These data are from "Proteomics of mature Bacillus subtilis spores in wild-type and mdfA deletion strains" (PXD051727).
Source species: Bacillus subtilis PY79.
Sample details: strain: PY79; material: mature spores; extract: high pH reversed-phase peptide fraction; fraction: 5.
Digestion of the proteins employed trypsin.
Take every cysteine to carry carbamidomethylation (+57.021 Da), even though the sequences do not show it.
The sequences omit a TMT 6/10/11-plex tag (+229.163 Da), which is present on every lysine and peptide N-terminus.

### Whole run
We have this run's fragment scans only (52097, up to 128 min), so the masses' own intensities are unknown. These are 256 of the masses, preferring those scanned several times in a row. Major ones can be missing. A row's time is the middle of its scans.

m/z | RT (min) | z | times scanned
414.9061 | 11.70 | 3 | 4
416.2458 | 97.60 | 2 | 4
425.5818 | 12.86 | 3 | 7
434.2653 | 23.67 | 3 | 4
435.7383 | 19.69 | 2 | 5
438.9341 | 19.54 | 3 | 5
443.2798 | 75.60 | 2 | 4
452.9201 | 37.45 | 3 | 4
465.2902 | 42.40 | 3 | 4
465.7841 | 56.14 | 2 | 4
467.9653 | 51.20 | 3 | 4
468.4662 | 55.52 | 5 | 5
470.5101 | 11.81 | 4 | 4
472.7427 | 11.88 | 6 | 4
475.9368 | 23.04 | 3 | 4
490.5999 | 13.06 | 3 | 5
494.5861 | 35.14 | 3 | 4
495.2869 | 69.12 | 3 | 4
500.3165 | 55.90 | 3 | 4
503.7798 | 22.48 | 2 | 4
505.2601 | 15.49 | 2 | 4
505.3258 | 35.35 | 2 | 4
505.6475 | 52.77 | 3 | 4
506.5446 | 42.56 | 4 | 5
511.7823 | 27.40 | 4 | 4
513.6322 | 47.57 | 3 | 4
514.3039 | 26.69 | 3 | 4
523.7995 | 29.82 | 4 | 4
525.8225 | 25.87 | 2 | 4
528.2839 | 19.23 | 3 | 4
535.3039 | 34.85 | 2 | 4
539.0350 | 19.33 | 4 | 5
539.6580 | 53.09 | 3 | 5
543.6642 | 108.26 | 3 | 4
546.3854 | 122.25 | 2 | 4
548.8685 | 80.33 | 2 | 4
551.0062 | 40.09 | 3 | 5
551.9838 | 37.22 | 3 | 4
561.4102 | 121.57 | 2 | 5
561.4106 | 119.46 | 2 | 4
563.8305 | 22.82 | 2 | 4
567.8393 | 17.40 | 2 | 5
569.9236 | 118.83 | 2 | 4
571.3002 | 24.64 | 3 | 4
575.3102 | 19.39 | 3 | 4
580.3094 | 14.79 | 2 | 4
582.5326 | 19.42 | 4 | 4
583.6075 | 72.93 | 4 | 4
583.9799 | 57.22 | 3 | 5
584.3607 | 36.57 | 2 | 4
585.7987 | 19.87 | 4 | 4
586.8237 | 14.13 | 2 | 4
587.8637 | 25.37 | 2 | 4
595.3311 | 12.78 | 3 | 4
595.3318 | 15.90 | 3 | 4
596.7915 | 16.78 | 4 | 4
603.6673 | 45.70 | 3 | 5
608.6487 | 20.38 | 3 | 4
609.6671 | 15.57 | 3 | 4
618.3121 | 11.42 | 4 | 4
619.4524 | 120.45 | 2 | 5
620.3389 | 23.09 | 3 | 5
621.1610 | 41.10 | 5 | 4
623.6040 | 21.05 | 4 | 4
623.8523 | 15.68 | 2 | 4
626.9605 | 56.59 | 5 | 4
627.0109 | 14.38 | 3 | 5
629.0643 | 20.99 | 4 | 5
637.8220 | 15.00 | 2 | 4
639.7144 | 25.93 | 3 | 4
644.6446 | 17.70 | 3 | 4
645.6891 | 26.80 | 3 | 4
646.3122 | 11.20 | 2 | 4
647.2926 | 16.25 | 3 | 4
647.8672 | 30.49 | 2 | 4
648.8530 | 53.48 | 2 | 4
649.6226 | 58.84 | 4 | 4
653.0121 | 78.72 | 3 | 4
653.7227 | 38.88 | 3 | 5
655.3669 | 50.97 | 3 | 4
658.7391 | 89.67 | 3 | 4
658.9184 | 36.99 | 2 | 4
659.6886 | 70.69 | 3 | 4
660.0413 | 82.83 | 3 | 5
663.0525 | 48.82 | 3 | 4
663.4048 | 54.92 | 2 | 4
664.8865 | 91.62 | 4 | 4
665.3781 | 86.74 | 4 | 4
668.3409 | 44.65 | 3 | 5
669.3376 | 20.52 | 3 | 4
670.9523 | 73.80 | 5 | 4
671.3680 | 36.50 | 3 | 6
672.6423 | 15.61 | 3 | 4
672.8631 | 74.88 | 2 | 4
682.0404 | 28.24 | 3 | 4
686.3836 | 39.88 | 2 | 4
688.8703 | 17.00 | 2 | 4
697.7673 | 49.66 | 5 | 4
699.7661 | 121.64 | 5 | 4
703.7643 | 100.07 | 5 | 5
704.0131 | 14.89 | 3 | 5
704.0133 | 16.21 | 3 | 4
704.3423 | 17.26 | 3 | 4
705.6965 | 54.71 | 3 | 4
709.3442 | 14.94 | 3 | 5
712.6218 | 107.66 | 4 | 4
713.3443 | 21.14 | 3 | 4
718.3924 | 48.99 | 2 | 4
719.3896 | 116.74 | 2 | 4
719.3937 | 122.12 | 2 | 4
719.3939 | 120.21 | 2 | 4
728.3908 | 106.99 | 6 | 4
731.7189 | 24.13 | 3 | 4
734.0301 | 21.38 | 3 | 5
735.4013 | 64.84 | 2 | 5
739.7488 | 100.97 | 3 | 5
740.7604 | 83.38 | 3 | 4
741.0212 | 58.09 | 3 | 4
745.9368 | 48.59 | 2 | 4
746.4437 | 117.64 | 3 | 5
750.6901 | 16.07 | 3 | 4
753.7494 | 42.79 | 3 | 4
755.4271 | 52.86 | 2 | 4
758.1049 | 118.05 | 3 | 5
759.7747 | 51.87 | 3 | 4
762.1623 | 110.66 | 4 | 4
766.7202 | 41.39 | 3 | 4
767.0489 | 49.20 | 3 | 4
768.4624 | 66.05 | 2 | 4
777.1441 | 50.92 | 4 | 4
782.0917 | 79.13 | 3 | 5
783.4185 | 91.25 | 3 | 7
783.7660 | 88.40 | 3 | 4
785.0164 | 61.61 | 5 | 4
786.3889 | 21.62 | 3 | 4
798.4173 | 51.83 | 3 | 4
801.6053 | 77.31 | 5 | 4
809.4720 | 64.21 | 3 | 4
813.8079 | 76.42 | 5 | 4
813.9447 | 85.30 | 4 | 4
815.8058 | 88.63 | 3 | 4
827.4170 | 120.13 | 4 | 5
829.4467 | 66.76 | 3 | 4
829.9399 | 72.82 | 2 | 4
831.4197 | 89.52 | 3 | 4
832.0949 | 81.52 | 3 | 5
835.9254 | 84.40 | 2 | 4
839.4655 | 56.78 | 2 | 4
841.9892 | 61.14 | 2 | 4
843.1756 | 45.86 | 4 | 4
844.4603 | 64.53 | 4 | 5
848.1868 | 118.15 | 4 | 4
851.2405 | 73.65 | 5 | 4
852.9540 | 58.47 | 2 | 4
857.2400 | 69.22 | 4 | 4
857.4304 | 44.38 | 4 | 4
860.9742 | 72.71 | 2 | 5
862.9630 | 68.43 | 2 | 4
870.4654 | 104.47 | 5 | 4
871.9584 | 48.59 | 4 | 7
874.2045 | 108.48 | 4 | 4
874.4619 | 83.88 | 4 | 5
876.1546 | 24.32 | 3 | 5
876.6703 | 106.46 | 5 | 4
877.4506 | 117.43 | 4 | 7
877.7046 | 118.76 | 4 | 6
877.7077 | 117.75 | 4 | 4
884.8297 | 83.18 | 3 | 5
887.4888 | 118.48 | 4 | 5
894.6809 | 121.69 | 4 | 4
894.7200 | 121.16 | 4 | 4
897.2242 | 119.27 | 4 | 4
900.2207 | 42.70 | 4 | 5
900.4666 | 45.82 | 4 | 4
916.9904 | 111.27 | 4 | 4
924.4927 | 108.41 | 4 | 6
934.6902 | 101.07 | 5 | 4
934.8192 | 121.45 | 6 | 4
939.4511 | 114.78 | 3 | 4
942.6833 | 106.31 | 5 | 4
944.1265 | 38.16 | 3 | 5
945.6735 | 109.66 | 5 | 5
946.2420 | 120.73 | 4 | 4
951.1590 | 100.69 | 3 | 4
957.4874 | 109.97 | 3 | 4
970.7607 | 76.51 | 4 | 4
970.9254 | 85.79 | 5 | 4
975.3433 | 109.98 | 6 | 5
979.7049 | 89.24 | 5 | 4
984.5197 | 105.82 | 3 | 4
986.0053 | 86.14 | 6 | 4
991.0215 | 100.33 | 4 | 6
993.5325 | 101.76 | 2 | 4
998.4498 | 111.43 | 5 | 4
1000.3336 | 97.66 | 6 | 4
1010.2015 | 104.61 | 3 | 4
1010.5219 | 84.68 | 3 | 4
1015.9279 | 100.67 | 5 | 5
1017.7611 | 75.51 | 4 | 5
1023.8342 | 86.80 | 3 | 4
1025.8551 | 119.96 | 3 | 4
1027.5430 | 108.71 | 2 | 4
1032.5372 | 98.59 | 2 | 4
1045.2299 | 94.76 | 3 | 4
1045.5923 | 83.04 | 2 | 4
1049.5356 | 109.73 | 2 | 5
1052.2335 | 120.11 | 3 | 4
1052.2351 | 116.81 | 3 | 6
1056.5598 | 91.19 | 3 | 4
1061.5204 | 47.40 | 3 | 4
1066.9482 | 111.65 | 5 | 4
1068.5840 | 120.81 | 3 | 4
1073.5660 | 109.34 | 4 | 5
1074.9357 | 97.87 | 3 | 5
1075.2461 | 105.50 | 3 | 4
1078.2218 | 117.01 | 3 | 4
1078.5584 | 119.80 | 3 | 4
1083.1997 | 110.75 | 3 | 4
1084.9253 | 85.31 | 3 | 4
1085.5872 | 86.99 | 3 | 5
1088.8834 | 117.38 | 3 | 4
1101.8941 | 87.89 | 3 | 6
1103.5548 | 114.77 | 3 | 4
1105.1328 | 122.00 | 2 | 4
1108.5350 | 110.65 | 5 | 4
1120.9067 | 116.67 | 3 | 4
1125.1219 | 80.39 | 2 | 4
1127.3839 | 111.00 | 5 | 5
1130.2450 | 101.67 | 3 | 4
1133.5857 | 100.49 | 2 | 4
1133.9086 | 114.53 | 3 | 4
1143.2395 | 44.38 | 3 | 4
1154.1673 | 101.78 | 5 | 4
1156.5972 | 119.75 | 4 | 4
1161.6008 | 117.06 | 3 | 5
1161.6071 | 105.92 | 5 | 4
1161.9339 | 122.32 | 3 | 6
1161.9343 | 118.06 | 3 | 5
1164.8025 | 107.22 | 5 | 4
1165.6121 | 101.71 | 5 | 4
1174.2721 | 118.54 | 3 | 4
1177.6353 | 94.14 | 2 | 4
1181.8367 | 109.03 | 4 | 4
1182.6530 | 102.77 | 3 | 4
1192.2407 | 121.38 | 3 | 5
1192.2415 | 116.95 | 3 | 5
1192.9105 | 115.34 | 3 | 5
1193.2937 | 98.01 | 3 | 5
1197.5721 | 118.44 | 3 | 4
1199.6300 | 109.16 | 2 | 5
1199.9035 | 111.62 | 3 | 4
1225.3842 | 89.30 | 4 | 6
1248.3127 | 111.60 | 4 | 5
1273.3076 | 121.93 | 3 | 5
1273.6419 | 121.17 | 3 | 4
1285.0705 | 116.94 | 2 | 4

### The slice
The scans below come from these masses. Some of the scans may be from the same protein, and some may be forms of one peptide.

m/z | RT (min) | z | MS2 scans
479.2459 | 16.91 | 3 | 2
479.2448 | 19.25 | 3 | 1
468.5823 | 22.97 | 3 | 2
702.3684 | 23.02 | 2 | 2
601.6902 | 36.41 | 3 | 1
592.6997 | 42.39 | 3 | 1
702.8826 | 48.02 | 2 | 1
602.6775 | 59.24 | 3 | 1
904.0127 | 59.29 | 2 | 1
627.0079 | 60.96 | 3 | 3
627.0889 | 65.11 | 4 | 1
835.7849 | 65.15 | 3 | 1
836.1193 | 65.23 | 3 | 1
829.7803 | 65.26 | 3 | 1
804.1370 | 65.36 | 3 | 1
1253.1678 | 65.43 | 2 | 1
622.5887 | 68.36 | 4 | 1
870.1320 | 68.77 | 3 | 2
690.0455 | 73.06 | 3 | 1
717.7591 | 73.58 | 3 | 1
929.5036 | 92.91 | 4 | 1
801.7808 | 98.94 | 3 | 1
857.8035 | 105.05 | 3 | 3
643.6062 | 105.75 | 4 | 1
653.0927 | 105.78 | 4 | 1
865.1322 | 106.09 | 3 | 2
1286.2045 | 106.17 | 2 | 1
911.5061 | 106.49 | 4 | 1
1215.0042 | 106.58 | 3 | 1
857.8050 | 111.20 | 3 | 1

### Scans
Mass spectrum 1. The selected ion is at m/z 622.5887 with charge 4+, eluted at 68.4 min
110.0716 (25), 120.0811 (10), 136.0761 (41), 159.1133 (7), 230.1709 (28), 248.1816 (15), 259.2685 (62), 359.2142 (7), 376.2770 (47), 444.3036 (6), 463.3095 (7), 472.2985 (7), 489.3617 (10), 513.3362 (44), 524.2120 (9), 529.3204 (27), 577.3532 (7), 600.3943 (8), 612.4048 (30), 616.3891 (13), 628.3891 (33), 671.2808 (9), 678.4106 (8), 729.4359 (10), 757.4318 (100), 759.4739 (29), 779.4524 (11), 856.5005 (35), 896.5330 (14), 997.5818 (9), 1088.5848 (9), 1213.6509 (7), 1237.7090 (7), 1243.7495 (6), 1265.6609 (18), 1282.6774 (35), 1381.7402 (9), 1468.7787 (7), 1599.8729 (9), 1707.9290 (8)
Putative peptide: ELGVEVYSVS[Dehydrated]TDTHFVHK, low, 55%; ELGVEVYSVST[Dehydrated]DTHFVHK, very low, 15%; ELGVEVYS[Dehydrated]VSTDTHFVHK, very low, 15%
These differ only in where the modification sits.
Fragment annotation, taking the likeliest candidate: 110.07 imm(H); 120.08 imm(F); 136.08 imm(Y); 230.17 intact tag; 359.21 b1; 376.28 y1; 444.30 a2; 472.30 b2; 513.34 y2; 529.32 b3; 600.39 a4; 612.40 y3; 628.39 b4; 729.44 a5; 757.43 b5; 759.47 y4; 856.50 b6; 896.53 y5; 997.58 y6; 1088.58 b8-H2O; 1213.65 y8; 1265.66 y9-NH3; 1282.68 y9; 1381.74 y10; 1468.78 y11

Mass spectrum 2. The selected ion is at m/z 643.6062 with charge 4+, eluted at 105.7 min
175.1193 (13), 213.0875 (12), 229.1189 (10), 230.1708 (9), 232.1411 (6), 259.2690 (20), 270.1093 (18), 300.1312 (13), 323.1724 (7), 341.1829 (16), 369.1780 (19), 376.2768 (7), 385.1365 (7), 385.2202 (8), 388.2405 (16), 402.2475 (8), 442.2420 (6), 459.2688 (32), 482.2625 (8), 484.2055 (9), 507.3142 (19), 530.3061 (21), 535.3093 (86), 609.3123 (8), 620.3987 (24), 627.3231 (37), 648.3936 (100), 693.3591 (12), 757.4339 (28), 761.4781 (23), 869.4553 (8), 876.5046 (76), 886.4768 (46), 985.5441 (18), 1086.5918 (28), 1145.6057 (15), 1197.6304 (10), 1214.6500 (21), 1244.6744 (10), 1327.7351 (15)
Putative peptide: GTFIIDPDGVIQTVEINAGGIGR, high, 99%
Fragment annotation: 175.12 y1; 213.09 internal DP; 229.12 internal ID; 230.17 intact tag; 232.14 y2; 270.11 internal PDG; 300.13 internal NAGG; 369.18 internal PDGV; 385.14 internal DPDG; 385.22 y4-NH3; 388.24 b2; 402.25 y4; 442.24 y5-NH3; 459.27 y5; 482.26 internal PDGVI; 507.31 a3; 530.31 y6; 535.31 b3; 620.40 a4; 627.32 y7-NH3; 648.39 b4; 757.43 y8; 761.48 b5; 869.46 y9-NH3; 876.50 b6; 886.48 y9; 985.54 y10; 1086.59 y11; 1145.61 b9; 1197.63 y12-NH3; 1214.65 y12; 1244.67 b10; 1327.74 y13

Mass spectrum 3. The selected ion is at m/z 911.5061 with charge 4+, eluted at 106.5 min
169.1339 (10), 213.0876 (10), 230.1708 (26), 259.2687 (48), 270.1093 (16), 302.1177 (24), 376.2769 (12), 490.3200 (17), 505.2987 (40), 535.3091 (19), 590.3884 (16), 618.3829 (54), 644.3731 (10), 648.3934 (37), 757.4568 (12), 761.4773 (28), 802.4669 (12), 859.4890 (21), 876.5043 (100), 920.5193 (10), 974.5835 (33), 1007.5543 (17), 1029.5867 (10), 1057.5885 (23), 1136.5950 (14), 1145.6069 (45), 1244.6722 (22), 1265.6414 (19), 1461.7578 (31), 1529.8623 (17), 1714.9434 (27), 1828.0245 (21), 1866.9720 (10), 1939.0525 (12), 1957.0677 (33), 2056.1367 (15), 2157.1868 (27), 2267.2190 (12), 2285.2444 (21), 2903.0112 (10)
Putative peptide: GTFIIDPDGVIQTVEINAGGIGRDASNLVNK via the M+1 peak, high, 98%
Fragment annotation: 213.09 internal DP; 230.17 intact tag; 270.11 internal PDG; 376.28 y1; 490.32 y2; 535.31 b3; 648.39 b4; 761.48 b5; 876.50 b6; 974.58 y7; 1145.61 b9; 1244.67 b10; 1461.76 b27-H2O^2; 1529.86 y13; 1714.94 y15; 1828.02 y16; 1939.05 y17-H2O; 1957.07 y17; 2056.14 y18; 2157.19 y19; 2267.22 y20-H2O; 2285.24 y20

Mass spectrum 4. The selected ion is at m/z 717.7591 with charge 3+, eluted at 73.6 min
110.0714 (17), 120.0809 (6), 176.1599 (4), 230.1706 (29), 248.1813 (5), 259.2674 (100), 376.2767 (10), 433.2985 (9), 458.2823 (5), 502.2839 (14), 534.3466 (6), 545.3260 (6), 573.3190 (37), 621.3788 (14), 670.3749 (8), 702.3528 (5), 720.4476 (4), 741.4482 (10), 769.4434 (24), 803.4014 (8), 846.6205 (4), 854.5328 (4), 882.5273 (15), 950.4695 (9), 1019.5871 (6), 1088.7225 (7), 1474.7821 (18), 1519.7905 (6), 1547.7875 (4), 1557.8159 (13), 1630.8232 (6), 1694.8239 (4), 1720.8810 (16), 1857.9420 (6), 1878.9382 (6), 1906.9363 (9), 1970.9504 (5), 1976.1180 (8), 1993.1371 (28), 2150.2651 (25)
Putative peptide: LDDETFINQLKK, high, 99%
Fragment annotation: 120.08 imm(F); 230.17 intact tag; 376.28 y1; 458.28 b2; 702.35 b4; 803.40 b5; 846.62 y3; 950.47 b6; 1088.72 y5

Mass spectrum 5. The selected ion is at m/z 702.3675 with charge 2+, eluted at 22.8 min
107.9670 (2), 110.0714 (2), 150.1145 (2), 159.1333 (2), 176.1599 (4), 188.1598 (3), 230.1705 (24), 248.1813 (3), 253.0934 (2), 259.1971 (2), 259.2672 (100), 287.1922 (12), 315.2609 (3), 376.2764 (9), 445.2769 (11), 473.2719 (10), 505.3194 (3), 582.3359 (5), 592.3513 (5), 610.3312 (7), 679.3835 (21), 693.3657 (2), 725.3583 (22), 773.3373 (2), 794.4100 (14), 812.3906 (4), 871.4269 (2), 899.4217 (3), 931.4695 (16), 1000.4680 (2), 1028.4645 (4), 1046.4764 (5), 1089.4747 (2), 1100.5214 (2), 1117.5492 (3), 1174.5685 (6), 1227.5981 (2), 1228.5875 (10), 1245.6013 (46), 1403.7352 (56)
Putative peptide: GWHDSSEK, high, 99%
Fragment annotation: 110.07 imm(H); 230.17 intact tag; 259.20 a1; 287.19 b1; 376.28 y1; 445.28 a2; 473.27 b2; 505.32 y2; 582.34 a3; 592.35 y3; 610.33 b3; 679.38 y4; 693.37 parent-H2O^2; 725.36 b4; 794.41 y5; 812.39 b5; 871.43 a6; 899.42 b6; 931.47 y6; 1000.47 a7; 1028.46 b7; 1100.52 y7-NH3; 1117.55 y7; 1403.74 parent

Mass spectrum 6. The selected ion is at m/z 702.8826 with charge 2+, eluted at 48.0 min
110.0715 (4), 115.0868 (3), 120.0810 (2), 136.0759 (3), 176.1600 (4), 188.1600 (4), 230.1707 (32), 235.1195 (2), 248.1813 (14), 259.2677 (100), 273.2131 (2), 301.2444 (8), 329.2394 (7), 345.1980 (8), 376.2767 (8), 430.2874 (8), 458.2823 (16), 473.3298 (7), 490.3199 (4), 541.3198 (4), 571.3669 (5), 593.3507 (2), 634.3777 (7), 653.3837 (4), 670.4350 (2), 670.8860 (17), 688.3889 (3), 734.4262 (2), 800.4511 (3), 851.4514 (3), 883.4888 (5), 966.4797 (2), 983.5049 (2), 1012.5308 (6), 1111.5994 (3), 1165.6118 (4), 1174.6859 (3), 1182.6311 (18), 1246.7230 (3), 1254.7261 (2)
Putative peptide: VEM[Oxidation]FYNK, high, 99%
Fragment annotation: 120.08 imm(F); 136.08 imm(Y); 230.17 intact tag; 301.24 a1; 329.24 b1; 376.28 y1; 430.29 a2; 458.28 b2; 490.32 y2; 541.32 b3-CH4SO; 653.38 y3; 670.89 parent-CH4SO^2; 688.39 b4-CH4SO; 800.45 y4; 851.45 b5-CH4SO; 883.49 y5-CH4SO; 1012.53 y6-CH4SO

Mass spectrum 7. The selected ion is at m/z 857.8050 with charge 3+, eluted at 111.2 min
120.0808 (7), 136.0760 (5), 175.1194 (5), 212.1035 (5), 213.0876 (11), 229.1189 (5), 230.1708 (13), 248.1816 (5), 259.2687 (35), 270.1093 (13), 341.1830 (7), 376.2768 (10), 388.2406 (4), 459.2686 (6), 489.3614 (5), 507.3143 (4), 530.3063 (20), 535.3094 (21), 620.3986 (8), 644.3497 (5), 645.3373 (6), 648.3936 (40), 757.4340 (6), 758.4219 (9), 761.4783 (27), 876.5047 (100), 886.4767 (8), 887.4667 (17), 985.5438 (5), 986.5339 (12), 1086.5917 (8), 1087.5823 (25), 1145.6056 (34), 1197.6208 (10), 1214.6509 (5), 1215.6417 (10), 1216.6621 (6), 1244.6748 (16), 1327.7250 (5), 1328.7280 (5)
The same neutral mass as scan 2, in a different charge state, but 5 min later. Recurring here: that scan's y5, y6, y8, y9, y10, y11, y12 and y13.
Putative peptide: GTFIIDPDGVIQTVEINAGGIGR, high, 99%
Fragment annotation: 120.08 imm(F); 175.12 y1; 213.09 internal DP; 229.12 internal ID; 230.17 intact tag; 270.11 internal PDG; 388.24 b2; 459.27 y5; 507.31 a3; 530.31 y6; 535.31 b3; 620.40 a4; 644.35 y7; 648.39 b4; 757.43 y8; 761.48 b5; 876.50 b6; 886.48 y9; 985.54 y10; 1086.59 y11; 1145.61 b9; 1197.62 y12-NH3; 1214.65 y12; 1244.67 b10; 1327.73 y13; 1328.73 y13 isotope

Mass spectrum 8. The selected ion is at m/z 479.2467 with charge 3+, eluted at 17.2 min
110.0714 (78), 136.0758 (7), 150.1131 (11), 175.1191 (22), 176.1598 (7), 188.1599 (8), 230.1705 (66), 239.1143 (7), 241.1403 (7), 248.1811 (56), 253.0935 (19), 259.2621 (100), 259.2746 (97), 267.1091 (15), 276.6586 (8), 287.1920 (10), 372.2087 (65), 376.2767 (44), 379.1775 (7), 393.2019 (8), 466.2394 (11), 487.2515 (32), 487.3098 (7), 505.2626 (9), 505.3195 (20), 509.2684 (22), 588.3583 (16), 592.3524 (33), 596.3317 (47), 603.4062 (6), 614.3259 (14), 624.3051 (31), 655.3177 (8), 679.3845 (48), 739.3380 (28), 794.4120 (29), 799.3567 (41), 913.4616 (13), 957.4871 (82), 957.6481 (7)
Against scan 5, the neutral mass is about 32.00 Da heavier. Recurring here: scan 5's b1, y1, y2, y3, y4 and y5. Shifted by that mass: that scan's b2 to 505.26.
Putative peptide: GW[Dioxidation]HDSSEK, fairly high, 90%
Fragment annotation: 110.07 imm(H); 230.17 intact tag; 287.19 b1; 376.28 y1; 379.18 b4^2; 466.24 y6^2; 487.25 b2-H2O; 487.31 y2-H2O; 505.26 b2; 505.32 y2; 592.35 y3; 614.33 a3; 624.31 b3-H2O; 679.38 y4; 739.34 b4-H2O; 794.41 y5; 913.46 y6-H2O

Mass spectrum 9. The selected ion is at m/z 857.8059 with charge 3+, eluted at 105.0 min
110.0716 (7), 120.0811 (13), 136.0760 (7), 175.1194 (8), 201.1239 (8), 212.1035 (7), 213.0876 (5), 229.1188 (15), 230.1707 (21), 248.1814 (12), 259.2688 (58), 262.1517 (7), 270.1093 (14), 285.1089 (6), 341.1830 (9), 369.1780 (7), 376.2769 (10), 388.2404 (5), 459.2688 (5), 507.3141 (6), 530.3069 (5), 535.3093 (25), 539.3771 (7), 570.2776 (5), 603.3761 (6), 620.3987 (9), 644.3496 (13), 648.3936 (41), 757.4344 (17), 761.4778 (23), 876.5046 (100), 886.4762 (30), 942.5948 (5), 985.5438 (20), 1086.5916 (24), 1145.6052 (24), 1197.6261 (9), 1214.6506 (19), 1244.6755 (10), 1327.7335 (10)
The same neutral mass as scan 2, at another charge. Shared peaks include that scan's y5, y6, y8, y9, y10, y11, y12 and y13.
Putative peptide: GTFIIDPDGVIQTVEINAGGIGR, high, 99%
Fragment annotation: 120.08 imm(F); 175.12 y1; 201.12 internal TV; 213.09 internal DP; 229.12 internal ID; 230.17 intact tag; 270.11 internal PDG; 369.18 internal PDGV; 388.24 b2; 459.27 y5; 507.31 a3; 530.31 y6; 535.31 b3; 620.40 a4; 644.35 y7; 648.39 b4; 757.43 y8; 761.48 b5; 876.50 b6; 886.48 y9; 985.54 y10; 1086.59 y11; 1145.61 b9; 1197.63 y12-NH3; 1214.65 y12; 1244.68 b10; 1327.73 y13

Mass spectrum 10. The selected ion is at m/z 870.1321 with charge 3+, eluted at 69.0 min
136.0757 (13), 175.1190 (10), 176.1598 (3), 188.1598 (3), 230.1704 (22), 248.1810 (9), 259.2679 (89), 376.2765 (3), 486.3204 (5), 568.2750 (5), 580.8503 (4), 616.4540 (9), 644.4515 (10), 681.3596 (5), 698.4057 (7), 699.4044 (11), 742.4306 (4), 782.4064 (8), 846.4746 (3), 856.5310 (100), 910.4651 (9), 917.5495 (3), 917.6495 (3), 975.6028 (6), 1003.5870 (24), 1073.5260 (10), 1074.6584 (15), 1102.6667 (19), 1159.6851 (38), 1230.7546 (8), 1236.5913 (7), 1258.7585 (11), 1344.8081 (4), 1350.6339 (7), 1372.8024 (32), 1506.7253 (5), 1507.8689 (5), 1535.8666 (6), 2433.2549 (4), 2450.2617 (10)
Putative peptide: GKPDFVGVNYYQTITYER, high, 99%
Fragment annotation: 136.08 imm(Y); 175.12 y1; 230.17 intact tag; 568.28 y4; 616.45 a2; 644.45 b2; 681.36 y5; 782.41 y6; 856.53 b4; 910.47 y7; 1073.53 y8; 1102.67 b6; 1159.69 b7; 1236.59 y9; 1258.76 b8; 1344.81 a9; 1350.63 y10; 1372.80 b9; 1506.73 y12; 1507.87 a10; 1535.87 b10

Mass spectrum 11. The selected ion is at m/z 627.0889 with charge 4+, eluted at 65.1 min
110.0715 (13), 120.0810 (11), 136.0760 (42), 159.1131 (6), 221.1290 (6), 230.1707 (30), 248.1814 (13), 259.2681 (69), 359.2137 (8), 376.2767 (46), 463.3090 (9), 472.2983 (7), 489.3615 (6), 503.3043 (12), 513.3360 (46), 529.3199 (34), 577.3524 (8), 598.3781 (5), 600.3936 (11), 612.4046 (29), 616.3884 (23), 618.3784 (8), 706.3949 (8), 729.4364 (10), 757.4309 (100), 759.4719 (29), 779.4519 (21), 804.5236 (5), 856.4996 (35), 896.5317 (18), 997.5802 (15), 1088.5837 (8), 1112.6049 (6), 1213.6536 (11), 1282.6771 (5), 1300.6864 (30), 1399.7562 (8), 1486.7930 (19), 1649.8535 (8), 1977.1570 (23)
Putative peptide: ELGVEVYSVSTDTHFVHK, high, 99%
Fragment annotation: 110.07 imm(H); 120.08 imm(F); 136.08 imm(Y); 230.17 intact tag; 359.21 b1; 376.28 y1; 472.30 b2; 513.34 y2; 529.32 b3; 612.40 y3; 729.44 a5; 757.43 b5; 759.47 y4; 856.50 b6; 896.53 y5; 997.58 y6; 1088.58 b8-H2O; 1112.60 y7; 1213.65 y8; 1282.68 y9-H2O; 1300.69 y9; 1399.76 y10; 1486.79 y11; 1649.85 y12

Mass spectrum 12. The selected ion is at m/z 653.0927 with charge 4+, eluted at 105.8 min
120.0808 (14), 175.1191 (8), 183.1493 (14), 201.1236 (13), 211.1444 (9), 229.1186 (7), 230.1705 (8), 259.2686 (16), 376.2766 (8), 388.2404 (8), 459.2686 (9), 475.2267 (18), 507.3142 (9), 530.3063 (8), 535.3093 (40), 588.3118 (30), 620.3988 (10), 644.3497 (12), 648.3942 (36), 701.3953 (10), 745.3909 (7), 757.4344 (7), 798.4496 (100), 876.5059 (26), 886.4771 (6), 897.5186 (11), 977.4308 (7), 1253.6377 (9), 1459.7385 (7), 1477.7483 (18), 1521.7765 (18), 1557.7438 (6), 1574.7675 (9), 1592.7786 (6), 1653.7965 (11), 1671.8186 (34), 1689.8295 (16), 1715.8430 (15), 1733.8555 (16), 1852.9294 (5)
Putative peptide: GTFIIDPDGVIQTVEINAGGIGR and a calcium ion in place of two protons (+37.947 Da), position not fixed by the fragments, low, 40%
Fragment annotation: 120.08 imm(F); 175.12 y1; 230.17 intact tag; 388.24 b2; 459.27 y5; 507.31 a3; 530.31 y6; 535.31 b3; 620.40 a4; 644.35 y7; 648.39 b4; 757.43 y8; 876.51 b6; 1521.78 y15; 1715.84 y17-H2O; 1733.86 y17; 1852.93 b15

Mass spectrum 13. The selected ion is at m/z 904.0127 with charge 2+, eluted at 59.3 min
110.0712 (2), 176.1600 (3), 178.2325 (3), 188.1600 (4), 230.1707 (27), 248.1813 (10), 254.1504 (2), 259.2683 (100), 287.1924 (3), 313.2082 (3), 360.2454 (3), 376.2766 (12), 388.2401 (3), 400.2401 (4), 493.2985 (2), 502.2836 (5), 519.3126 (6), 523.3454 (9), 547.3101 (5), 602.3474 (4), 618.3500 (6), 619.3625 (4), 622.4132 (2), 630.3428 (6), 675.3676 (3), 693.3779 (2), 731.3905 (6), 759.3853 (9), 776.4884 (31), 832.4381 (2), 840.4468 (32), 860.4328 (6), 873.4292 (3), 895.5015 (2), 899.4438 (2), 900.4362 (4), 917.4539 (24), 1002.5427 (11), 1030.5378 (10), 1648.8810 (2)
Putative peptide: GTNQETGIPGVFK via the M+1 peak, high, 99%
Fragment annotation: 230.17 intact tag; 254.15 internal PGV; 287.19 b1; 360.25 a2; 376.28 y1; 388.24 b2; 502.28 b3; 523.35 y2; 602.35 a4; 622.41 y3; 630.34 b4; 731.39 a5; 759.39 b5; 776.49 y5; 832.44 a6; 860.43 b6; 899.44 b7-H2O; 900.44 b7-NH3; 917.45 b7; 1002.54 a8; 1030.54 b8

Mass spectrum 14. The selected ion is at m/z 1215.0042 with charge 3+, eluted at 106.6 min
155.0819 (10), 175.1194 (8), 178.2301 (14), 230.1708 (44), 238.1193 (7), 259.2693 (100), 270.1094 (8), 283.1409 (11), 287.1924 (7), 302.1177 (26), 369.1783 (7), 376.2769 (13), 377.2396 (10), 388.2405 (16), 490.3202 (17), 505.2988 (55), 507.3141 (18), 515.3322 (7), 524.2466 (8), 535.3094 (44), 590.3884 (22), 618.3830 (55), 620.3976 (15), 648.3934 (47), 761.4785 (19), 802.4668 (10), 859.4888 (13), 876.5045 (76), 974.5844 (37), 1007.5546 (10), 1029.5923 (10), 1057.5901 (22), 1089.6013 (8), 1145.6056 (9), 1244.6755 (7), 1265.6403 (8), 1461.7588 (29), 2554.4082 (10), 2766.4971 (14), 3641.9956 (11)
Putative peptide: GTFIIDPDGVIQTVEINAGGIGRDASNLVNK via the M+1 peak, fairly high, 90%
Fragment annotation: 230.17 intact tag; 270.11 internal PDG; 287.19 b1; 369.18 internal PDGV; 376.28 y1; 388.24 b2; 490.32 y2; 507.31 a3; 535.31 b3; 620.40 a4; 648.39 b4; 761.48 b5; 876.50 b6; 974.58 y7; 1145.61 b9; 1244.68 b10; 1461.76 b27-H2O^2; 2554.41 y23; 2766.50 y25; 3642.00 parent

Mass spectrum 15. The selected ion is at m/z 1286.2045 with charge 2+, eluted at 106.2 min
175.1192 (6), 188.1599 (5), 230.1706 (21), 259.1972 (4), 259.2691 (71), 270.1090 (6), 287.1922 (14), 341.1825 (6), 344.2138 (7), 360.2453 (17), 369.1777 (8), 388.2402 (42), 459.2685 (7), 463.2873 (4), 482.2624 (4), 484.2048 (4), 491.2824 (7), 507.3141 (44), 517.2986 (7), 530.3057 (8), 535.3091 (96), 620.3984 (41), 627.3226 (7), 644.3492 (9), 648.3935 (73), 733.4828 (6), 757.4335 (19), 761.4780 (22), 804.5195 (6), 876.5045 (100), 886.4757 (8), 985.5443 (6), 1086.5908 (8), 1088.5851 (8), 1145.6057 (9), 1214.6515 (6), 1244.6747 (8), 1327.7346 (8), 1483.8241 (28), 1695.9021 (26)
Same neutral mass as scan 2, in a different charge state and at about the same time. Shared peaks include scan 2's y5, y6, y8, y9, y10, y11, y12 and y13.
Putative peptide: GTFIIDPDGVIQTVEINAGGIGR, high, 99%
Fragment annotation: 175.12 y1; 230.17 intact tag; 259.20 a1; 270.11 internal PDG; 287.19 b1; 360.25 a2; 369.18 internal PDGV; 388.24 b2; 459.27 y5; 482.26 internal PDGVI; 507.31 a3; 517.30 b3-H2O; 530.31 y6; 535.31 b3; 620.40 a4; 627.32 y7-NH3; 644.35 y7; 648.39 b4; 733.48 a5; 757.43 y8; 761.48 b5; 876.50 b6; 886.48 y9; 985.54 y10; 1086.59 y11; 1088.59 b8; 1145.61 b9; 1214.65 y12; 1244.67 b10; 1327.73 y13; 1483.82 y15; 1695.90 y17

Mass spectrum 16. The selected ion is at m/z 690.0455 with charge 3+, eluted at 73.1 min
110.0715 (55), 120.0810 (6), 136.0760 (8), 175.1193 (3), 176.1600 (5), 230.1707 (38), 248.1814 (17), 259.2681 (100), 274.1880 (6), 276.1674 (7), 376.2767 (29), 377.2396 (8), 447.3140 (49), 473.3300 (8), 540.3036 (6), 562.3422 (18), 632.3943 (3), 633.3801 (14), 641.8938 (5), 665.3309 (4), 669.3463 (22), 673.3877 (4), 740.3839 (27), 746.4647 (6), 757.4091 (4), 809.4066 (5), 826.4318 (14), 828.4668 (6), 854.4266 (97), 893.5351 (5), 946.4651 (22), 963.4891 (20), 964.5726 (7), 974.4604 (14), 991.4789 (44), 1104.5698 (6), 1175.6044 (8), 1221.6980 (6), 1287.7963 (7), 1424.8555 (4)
Putative peptide: FYEANHIAFLAN[Deamidated]AK, high, 99%
Fragment annotation: 110.07 imm(H); 120.08 imm(F); 136.08 imm(Y); 230.17 intact tag; 376.28 y1; 377.24 b1; 447.31 y2; 540.30 b2; 562.34 y3; 633.38 y4; 669.35 b3; 740.38 b4; 746.46 y5; 826.43 a5; 854.43 b5; 893.54 y6; 963.49 a6; 964.57 y7; 974.46 b6-NH3; 991.48 b6; 1104.57 b7; 1175.60 b8

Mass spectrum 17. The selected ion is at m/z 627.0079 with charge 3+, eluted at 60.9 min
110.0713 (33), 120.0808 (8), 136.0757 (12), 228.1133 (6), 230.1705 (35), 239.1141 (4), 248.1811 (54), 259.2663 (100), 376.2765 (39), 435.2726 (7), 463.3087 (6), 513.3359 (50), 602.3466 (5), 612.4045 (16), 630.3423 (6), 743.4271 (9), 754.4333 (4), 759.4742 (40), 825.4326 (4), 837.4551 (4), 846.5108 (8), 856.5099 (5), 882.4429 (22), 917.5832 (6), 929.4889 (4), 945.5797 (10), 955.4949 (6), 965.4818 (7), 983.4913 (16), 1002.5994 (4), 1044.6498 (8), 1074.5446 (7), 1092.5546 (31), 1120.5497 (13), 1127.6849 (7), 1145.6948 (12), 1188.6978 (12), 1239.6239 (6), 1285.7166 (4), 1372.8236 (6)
Compared with scan 11, this peptide measures about 626.32 Da lighter. The peaks in common include that scan's y1, y2, y3 and y4.
Putative peptide: YSVSTDTHFVHK, high, 99%
Fragment annotation: 110.07 imm(H); 120.08 imm(F); 136.08 imm(Y); 230.17 intact tag; 239.11 internal TH; 376.28 y1; 513.34 y2; 612.40 y3; 759.47 y4; 882.44 b6; 955.49 a7; 965.48 b7-H2O; 983.49 b7; 1092.55 a8; 1120.55 b8

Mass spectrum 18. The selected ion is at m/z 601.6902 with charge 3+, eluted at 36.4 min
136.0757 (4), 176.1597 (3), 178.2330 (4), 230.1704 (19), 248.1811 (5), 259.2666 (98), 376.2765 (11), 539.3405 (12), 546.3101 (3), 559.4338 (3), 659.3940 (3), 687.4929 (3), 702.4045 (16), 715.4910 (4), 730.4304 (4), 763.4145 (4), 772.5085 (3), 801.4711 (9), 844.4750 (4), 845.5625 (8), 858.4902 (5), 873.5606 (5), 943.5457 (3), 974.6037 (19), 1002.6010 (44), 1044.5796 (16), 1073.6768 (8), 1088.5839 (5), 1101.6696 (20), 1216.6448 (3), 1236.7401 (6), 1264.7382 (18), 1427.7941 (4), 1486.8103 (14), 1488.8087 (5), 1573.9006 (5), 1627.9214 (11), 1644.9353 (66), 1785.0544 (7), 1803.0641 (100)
Putative peptide: KQGTEVYYK, high, 99%
Fragment annotation: 136.08 imm(Y); 230.17 intact tag; 376.28 y1; 539.34 y2; 559.43 a1; 687.49 a2; 702.40 y3; 715.49 b2; 772.51 b3; 801.47 y4; 845.56 a4; 873.56 b4; 974.60 a5; 1002.60 b5; 1073.68 a6; 1088.58 y7; 1101.67 b6; 1216.64 y8; 1236.74 a7; 1264.74 b7; 1427.79 b8; 1803.06 parent
Another precursor seems to contribute: STQIAQLGR (2+), giving 546.31 b3; 659.39 b4; 730.43 b5; 858.49 b6

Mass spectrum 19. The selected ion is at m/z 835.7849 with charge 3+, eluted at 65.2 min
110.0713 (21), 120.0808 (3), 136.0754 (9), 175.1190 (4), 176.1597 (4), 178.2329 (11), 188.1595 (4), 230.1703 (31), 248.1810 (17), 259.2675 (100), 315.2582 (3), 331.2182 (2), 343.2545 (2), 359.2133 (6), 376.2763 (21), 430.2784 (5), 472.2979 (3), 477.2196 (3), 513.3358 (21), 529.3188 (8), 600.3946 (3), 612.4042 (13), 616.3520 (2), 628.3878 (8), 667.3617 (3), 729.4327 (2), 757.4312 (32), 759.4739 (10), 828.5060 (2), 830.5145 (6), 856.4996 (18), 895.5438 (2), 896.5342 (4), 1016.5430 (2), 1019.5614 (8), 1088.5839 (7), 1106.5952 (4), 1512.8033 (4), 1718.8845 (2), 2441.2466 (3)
The same neutral mass as scan 11, in a different charge state and at about the same time. Recurring here: that scan's b3, b5, b6, y1, y2, y3, y4 and y5.
Putative peptide: ELGVEVYSVSTDTHFVHK, high, 99%
Fragment annotation: 110.07 imm(H); 120.08 imm(F); 136.08 imm(Y); 230.17 intact tag; 331.22 a1; 359.21 b1; 376.28 y1; 472.30 b2; 513.34 y2; 529.32 b3; 600.39 a4; 612.40 y3; 628.39 b4; 729.43 a5; 757.43 b5; 759.47 y4; 828.51 a6; 856.50 b6; 896.53 y5; 1019.56 b7; 1088.58 b8-H2O; 1106.60 b8

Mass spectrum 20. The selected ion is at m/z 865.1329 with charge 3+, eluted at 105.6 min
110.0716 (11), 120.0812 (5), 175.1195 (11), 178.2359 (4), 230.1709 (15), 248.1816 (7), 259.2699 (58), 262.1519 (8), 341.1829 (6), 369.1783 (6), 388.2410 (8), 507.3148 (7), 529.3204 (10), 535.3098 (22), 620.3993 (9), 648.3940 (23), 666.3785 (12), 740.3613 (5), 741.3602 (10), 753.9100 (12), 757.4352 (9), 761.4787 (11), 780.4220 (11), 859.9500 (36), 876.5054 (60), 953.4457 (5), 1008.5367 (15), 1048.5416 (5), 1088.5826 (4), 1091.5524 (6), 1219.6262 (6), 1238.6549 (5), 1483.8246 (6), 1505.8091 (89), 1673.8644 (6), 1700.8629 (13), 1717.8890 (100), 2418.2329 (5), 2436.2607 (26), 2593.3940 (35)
Putative peptide: GTFIIDPDGVIQTVEINAGGIGR and a sodium ion in place of a proton (+21.982 Da), position not fixed by the fragments, low, 40%
Fragment annotation: 120.08 imm(F); 175.12 y1; 230.17 intact tag; 388.24 b2; 507.31 a3; 535.31 b3; 620.40 a4; 648.39 b4; 757.44 y8; 761.48 b5; 876.51 b6; 1483.82 y15; 1700.86 y17-NH3; 1717.89 y17; 2593.39 parent

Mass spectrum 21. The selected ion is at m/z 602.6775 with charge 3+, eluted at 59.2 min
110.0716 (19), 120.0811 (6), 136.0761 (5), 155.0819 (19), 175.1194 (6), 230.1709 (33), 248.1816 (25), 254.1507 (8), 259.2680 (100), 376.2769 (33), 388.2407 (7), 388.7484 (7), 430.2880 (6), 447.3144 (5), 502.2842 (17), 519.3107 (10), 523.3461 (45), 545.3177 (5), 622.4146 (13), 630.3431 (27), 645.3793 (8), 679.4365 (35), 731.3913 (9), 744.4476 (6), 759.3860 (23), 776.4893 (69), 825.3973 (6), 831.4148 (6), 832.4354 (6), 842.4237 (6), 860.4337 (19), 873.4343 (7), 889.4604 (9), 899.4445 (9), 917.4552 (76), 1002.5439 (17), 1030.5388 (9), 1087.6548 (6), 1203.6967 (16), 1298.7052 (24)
Putative peptide: GTNQETGIPGVFK, high, 99%
Fragment annotation: 120.08 imm(F); 155.08 internal PG; 230.17 intact tag; 254.15 internal PGV; 376.28 y1; 388.24 b2; 388.75 y5^2; 502.28 b3; 523.35 y2; 622.41 y3; 630.34 b4; 679.44 y4; 731.39 a5; 759.39 b5; 776.49 y5; 832.44 a6; 842.42 b6-H2O; 860.43 b6; 889.46 a7; 899.44 b7-H2O; 917.46 b7; 1002.54 a8; 1030.54 b8

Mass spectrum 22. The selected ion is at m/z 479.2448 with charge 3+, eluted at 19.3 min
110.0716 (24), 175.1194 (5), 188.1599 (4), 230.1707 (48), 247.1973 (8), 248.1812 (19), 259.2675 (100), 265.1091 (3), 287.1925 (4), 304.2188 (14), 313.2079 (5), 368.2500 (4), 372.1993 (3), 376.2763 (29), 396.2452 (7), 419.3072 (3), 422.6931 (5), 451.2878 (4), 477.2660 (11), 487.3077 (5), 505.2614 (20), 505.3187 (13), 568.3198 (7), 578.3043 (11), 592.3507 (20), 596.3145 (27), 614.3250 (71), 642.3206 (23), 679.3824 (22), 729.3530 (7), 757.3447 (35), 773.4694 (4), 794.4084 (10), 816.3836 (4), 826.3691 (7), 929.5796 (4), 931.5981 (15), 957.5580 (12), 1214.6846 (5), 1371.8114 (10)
Same precursor as scan 8, but 2 min later. Shared peaks include that scan's b1, b2, y1, y2, y3, y4 and y5.
Putative peptide: GW[Dioxidation]HDSSEK, fairly high, 90%
Fragment annotation: 110.07 imm(H); 230.17 intact tag; 287.19 b1; 376.28 y1; 422.69 b5^2; 477.27 a2; 487.31 y2-H2O; 505.26 b2; 505.32 y2; 592.35 y3; 614.33 a3; 642.32 b3; 679.38 y4; 729.35 a4; 757.34 b4; 794.41 y5; 826.37 b5-H2O

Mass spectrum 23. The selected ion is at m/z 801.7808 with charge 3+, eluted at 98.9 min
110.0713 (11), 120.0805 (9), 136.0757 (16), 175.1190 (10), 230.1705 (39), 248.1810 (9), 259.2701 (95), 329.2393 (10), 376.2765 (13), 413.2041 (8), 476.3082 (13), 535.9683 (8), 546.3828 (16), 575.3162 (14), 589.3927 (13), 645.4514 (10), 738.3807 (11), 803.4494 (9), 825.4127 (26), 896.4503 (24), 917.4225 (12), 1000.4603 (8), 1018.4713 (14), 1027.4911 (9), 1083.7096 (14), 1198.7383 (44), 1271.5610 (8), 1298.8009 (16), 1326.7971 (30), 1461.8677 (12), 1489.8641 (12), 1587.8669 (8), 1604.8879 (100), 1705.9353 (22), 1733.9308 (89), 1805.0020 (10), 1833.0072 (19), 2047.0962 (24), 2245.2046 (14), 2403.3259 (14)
Putative peptide: WEEGGETLTPSLDLVGKI via the M+1 peak, low, 60%
Fragment annotation: 230.17 intact tag; 546.38 y3; 645.45 y4; 917.42 b6; 1000.46 b7-H2O; 1018.47 b7

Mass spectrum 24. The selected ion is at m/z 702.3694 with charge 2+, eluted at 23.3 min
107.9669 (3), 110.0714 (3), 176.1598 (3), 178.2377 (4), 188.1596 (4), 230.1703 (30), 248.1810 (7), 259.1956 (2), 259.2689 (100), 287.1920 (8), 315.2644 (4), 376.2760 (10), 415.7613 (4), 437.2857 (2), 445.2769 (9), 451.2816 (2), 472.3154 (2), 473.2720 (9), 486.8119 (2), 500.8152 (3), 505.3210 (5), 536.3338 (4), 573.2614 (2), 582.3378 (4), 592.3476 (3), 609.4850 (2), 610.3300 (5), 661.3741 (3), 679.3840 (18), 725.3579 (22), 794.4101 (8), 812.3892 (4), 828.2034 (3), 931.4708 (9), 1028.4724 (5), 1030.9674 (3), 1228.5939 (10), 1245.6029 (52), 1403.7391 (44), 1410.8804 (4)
Same precursor as scan 5. The peaks in common include scan 5's b5, b7, y1, y2, y3, y4, y5 and y6.
Putative peptide: GWHDSSEK, high, 99%
Fragment annotation: 110.07 imm(H); 230.17 intact tag; 259.20 a1; 287.19 b1; 376.28 y1; 445.28 a2; 473.27 b2; 505.32 y2; 582.34 a3; 592.35 y3; 610.33 b3; 661.37 y4-H2O; 679.38 y4; 725.36 b4; 794.41 y5; 812.39 b5; 931.47 y6; 1028.47 b7; 1403.74 parent

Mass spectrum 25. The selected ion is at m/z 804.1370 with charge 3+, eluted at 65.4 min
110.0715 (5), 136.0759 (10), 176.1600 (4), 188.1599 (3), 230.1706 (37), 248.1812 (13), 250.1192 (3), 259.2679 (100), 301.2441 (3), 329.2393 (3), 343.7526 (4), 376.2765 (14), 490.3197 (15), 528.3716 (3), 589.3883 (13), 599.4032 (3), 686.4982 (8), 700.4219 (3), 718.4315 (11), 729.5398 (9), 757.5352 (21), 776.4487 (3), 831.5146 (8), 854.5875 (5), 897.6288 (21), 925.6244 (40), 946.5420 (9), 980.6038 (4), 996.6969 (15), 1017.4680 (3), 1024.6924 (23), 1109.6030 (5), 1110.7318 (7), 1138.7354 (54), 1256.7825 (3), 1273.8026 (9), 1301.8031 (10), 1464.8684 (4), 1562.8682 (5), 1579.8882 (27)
Putative peptide: VKAPAVNYYDLEVNK, high, 99%
Fragment annotation: 136.08 imm(Y); 230.17 intact tag; 301.24 a1; 329.24 b1; 343.75 b2^2; 376.28 y1; 490.32 y2; 589.39 y3; 686.50 b2; 700.42 y4-H2O; 718.43 y4; 729.54 a3; 757.54 b3; 831.51 y5; 854.59 b4; 897.63 a5; 925.62 b5; 946.54 y6; 996.70 a6; 1024.69 b6; 1109.60 y7; 1138.74 b7; 1273.80 a8; 1301.80 b8; 1464.87 b9; 1562.87 b10-NH3; 1579.89 b10

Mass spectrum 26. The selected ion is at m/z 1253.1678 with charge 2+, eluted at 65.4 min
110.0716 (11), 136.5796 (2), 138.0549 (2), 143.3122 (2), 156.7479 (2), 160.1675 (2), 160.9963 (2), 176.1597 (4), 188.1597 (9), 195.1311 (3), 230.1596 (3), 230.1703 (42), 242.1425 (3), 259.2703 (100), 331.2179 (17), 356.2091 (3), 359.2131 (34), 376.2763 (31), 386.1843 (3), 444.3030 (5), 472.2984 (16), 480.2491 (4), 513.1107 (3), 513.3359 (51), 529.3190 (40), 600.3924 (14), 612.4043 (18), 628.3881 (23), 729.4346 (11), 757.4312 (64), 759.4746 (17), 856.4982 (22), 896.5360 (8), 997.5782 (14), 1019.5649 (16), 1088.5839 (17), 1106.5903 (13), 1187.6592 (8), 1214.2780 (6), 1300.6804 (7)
The same neutral mass as scan 11, in a different charge state and at about the same time. The peaks in common include scan 11's b6, y1, y2, y3, y4, y5, y6 and y9.
Putative peptide: ELGVEVYSVSTDTHFVHK, high, 99%
Fragment annotation: 110.07 imm(H); 230.17 intact tag; 331.22 a1; 359.21 b1; 376.28 y1; 386.18 internal THF; 444.30 a2; 472.30 b2; 513.34 y2; 529.32 b3; 600.39 a4; 612.40 y3; 628.39 b4; 729.43 a5; 757.43 b5; 759.47 y4; 856.50 b6; 896.54 y5; 997.58 y6; 1019.56 b7; 1088.58 b8-H2O; 1106.59 b8; 1187.66 b9-H2O; 1300.68 y9

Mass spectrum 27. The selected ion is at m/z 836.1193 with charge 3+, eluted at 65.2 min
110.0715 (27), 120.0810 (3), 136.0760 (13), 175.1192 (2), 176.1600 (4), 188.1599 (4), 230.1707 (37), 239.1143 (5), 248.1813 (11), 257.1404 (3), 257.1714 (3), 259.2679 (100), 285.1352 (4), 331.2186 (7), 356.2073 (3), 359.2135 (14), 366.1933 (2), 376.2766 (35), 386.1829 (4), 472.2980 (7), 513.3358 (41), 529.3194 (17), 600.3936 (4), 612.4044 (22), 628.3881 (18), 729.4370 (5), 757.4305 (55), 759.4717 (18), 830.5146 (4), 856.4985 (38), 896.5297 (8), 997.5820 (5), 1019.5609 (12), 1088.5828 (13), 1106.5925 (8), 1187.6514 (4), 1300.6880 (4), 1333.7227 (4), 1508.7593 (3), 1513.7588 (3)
Putative peptide: ELGVEVYSVSTDTHFVHK via the M+1 peak, high, 99%
Fragment annotation: 110.07 imm(H); 120.08 imm(F); 136.08 imm(Y); 230.17 intact tag; 239.11 internal TH; 257.14 internal HF-CO; 257.17 y2^2; 285.14 internal HF; 331.22 a1; 359.21 b1; 376.28 y1; 386.18 internal THF; 472.30 b2; 513.34 y2; 529.32 b3; 600.39 a4; 612.40 y3; 628.39 b4; 729.44 a5; 757.43 b5; 759.47 y4; 856.50 b6; 896.53 y5; 997.58 y6; 1019.56 b7; 1088.58 b8-H2O; 1106.59 b8; 1187.65 b9-H2O; 1300.69 y9; 1508.76 b12

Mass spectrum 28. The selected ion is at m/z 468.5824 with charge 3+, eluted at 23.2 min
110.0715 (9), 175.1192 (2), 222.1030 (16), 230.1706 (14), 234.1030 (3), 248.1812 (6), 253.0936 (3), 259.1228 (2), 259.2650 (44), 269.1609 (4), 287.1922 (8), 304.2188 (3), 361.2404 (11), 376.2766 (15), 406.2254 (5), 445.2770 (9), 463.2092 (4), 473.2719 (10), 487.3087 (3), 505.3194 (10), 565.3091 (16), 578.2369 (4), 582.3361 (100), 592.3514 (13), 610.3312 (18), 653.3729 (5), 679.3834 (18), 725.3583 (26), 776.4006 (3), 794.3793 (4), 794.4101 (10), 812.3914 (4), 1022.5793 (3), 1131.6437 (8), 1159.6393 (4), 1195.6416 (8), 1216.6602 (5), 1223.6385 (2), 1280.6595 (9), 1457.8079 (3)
Same neutral mass as scan 24, at another charge and at about the same time. Shared peaks include scan 24's b3, b4, b5, y1, y2, y3, y4 and y5.
Putative peptide: GWHDSSEK, high, 99%
Fragment annotation: 110.07 imm(H); 230.17 intact tag; 253.09 internal HD; 287.19 b1; 376.28 y1; 445.28 a2; 473.27 b2; 487.31 y2-H2O; 505.32 y2; 582.34 a3; 592.35 y3; 610.33 b3; 679.38 y4; 725.36 b4; 776.40 y5-H2O; 794.38 b5-H2O; 794.41 y5; 812.39 b5

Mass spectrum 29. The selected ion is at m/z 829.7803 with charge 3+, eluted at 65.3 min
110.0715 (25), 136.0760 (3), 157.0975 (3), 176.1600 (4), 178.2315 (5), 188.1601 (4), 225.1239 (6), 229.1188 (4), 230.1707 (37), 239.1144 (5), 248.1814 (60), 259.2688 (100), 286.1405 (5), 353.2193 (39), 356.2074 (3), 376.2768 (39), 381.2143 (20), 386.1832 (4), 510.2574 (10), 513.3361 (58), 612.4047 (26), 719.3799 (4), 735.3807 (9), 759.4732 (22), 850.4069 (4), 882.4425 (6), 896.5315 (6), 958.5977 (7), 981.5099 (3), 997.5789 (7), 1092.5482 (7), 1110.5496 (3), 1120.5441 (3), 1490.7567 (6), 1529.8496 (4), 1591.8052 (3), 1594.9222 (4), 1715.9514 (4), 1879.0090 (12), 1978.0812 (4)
Putative peptide: ELGVEVYSVST[Dehydrated]DTHFVHK, very low, 10%; ELGVEVYSVS[Dehydrated]TDTHFVHK, very low, 10%; ELGVEVYS[Dehydrated]VSTDTHFVHK, very low, 10%
These differ only in where the modification sits.
Fragment annotation, taking the likeliest candidate: 110.07 imm(H); 136.08 imm(Y); 230.17 intact tag; 286.14 internal GVE; 376.28 y1; 386.18 internal THF; 513.34 y2; 612.40 y3; 759.47 y4; 896.53 y5; 997.58 y6; 1490.76 b12; 1591.81 b13

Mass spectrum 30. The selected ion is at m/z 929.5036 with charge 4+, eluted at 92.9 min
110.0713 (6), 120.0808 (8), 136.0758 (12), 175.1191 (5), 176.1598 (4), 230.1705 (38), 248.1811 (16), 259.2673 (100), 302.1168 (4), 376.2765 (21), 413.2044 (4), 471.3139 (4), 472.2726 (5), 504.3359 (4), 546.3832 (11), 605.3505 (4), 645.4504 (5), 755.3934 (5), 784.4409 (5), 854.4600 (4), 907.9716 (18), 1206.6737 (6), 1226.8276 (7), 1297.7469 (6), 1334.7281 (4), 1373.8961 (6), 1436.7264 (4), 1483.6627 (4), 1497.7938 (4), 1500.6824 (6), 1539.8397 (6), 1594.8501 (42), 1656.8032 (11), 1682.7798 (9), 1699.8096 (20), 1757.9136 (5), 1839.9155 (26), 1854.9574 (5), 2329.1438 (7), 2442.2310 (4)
Putative peptide: QNPGEVCPAKWEEGGETLTPSLDLVGKI via the M+3 peak, fairly high, 90%
Fragment annotation: 230.17 intact tag; 472.27 b2; 546.38 y3; 645.45 y4; 755.39 b5; 854.46 b6; 1539.84 b10; 1854.96 b12

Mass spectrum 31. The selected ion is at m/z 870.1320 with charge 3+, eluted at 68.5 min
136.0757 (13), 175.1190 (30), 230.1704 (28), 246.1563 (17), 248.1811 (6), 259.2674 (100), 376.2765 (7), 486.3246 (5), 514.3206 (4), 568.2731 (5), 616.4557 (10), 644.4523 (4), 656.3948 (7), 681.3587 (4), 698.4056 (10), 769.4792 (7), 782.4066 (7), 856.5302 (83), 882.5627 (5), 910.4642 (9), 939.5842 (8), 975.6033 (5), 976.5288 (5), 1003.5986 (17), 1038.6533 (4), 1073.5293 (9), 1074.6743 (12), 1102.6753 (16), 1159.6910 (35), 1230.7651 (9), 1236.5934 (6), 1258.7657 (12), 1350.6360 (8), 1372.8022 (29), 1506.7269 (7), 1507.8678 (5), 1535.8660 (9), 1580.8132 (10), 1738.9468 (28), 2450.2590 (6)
Same precursor as scan 10. Recurring here: that scan's y4, y5, y6, y7, y8, y9, y10 and y12.
Putative peptide: GKPDFVGVNYYQTITYER, high, 99%
Fragment annotation: 136.08 imm(Y); 175.12 y1; 230.17 intact tag; 568.27 y4; 616.46 a2; 644.45 b2; 681.36 y5; 782.41 y6; 856.53 b4; 910.46 y7; 975.60 a5; 1003.60 b5; 1073.53 y8; 1074.67 a6; 1102.68 b6; 1159.69 b7; 1230.77 a8; 1236.59 y9; 1258.77 b8; 1350.64 y10; 1372.80 b9; 1506.73 y12; 1507.87 a10; 1535.87 b10

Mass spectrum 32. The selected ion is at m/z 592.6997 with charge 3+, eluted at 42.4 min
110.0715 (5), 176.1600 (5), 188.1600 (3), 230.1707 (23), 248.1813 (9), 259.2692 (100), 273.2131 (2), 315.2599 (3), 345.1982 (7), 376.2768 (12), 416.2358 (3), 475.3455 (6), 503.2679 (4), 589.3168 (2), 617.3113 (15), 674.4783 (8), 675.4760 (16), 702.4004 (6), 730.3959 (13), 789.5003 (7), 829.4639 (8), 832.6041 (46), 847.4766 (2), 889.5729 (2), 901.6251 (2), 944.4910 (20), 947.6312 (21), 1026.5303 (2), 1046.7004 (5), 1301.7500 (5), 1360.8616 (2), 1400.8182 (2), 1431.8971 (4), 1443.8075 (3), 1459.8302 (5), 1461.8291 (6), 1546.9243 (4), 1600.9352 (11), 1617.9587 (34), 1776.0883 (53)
Putative peptide: DASNLVN[Deamidated]KVK, high, 99%
Fragment annotation: 230.17 intact tag; 345.20 b1; 376.28 y1; 416.24 b2; 475.35 y2; 503.27 b3; 589.32 a4; 617.31 b4; 702.40 a5; 730.40 b5; 829.46 b6; 832.60 y3; 944.49 b7; 947.63 y4; 1046.70 y5; 1301.75 b8; 1360.86 y8; 1400.82 b9; 1431.90 y9; 1776.09 parent

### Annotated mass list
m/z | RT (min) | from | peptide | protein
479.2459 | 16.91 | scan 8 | GW[Dioxidation]HDSSEK | ahpC
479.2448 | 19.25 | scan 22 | GW[Dioxidation]HDSSEK | ahpC
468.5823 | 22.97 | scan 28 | GWHDSSEK | ahpC
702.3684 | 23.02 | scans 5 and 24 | GWHDSSEK | ahpC
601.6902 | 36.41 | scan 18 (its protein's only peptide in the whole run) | KQGTEVYYK | ytzA (rests on one peptide)
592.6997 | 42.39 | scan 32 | DASNLVN[Deamidated]KVK | ahpC
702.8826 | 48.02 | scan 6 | VEM[Oxidation]FYNK | yhdL
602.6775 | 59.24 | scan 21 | GTNQETGIPGVFK | bglC
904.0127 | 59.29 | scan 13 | GTNQETGIPGVFK via the M+1 peak | bglC
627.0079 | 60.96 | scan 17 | YSVSTDTHFVHK | ahpC
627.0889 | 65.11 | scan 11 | ELGVEVYSVSTDTHFVHK | ahpC
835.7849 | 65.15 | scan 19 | ELGVEVYSVSTDTHFVHK | ahpC
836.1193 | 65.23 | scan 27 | ELGVEVYSVSTDTHFVHK via the M+1 peak | ahpC
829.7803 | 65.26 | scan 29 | ELGVEVYSVST[Dehydrated]DTHFVHK (only a guess) | ahpC, if the peptide is right
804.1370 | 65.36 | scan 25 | VKAPAVNYYDLEVNK | yhdL
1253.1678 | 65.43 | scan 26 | ELGVEVYSVSTDTHFVHK | ahpC
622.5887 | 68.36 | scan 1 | ELGVEVYSVS[Dehydrated]TDTHFVHK (site uncertain) | ahpC
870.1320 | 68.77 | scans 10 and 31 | GKPDFVGVNYYQTITYER | bglC
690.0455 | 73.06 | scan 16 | FYEANHIAFLAN[Deamidated]AK | bglC
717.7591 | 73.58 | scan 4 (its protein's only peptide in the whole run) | LDDETFINQLKK | mltG (rests on one peptide)
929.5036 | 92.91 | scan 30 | QNPGEVCPAKWEEGGETLTPSLDLVGKI via the M+3 peak | ahpC
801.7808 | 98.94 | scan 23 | WEEGGETLTPSLDLVGKI via the M+1 peak (uncertain) | ahpC, if the peptide is right
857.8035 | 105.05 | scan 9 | GTFIIDPDGVIQTVEINAGGIGR | ahpC
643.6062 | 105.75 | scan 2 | GTFIIDPDGVIQTVEINAGGIGR | ahpC
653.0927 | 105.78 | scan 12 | GTFIIDPDGVIQTVEINAGGIGR + a calcium ion in place of two protons (+37.947 Da) (site open) (only a guess) | ahpC, if the peptide is right
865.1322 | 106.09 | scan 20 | GTFIIDPDGVIQTVEINAGGIGR with a sodium ion in place of a proton (+21.982 Da) (unlocalised) (only a guess) | ahpC, if the peptide is right
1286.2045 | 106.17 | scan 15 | GTFIIDPDGVIQTVEINAGGIGR | ahpC
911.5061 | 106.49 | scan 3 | GTFIIDPDGVIQTVEINAGGIGRDASNLVNK via the M+1 peak | ahpC
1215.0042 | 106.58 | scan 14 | GTFIIDPDGVIQTVEINAGGIGRDASNLVNK via the M+1 peak | ahpC
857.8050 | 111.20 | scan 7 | GTFIIDPDGVIQTVEINAGGIGR | ahpC

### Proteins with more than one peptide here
- Scans 1, 2, 3, 5, 7, 8, 9, 11, 14, 15, 17, 19, 22, 24, 26, 27, 28, 30 and 32: 7 peptides of Alkyl hydroperoxide reductase C (ahpC, P80239). These scans cover residues 63-88, 121-153 and 160-187 of its 187 residues. Scans 12, 20, 23 and 29 may belong here too.
- Scans 6 and 25: 2 peptides of Probable anti-sigma-M factor YhdL (yhdL, O07581). These scans cover residues 162-183 of its 358 residues.
- Scans 10, 13, 16, 21 and 31: 3 peptides of Aryl-phospho-beta-D-glucosidase BglC (bglC, P42403). These scans cover residues 194-207, 291-308 and 326-338 of its 477 residues.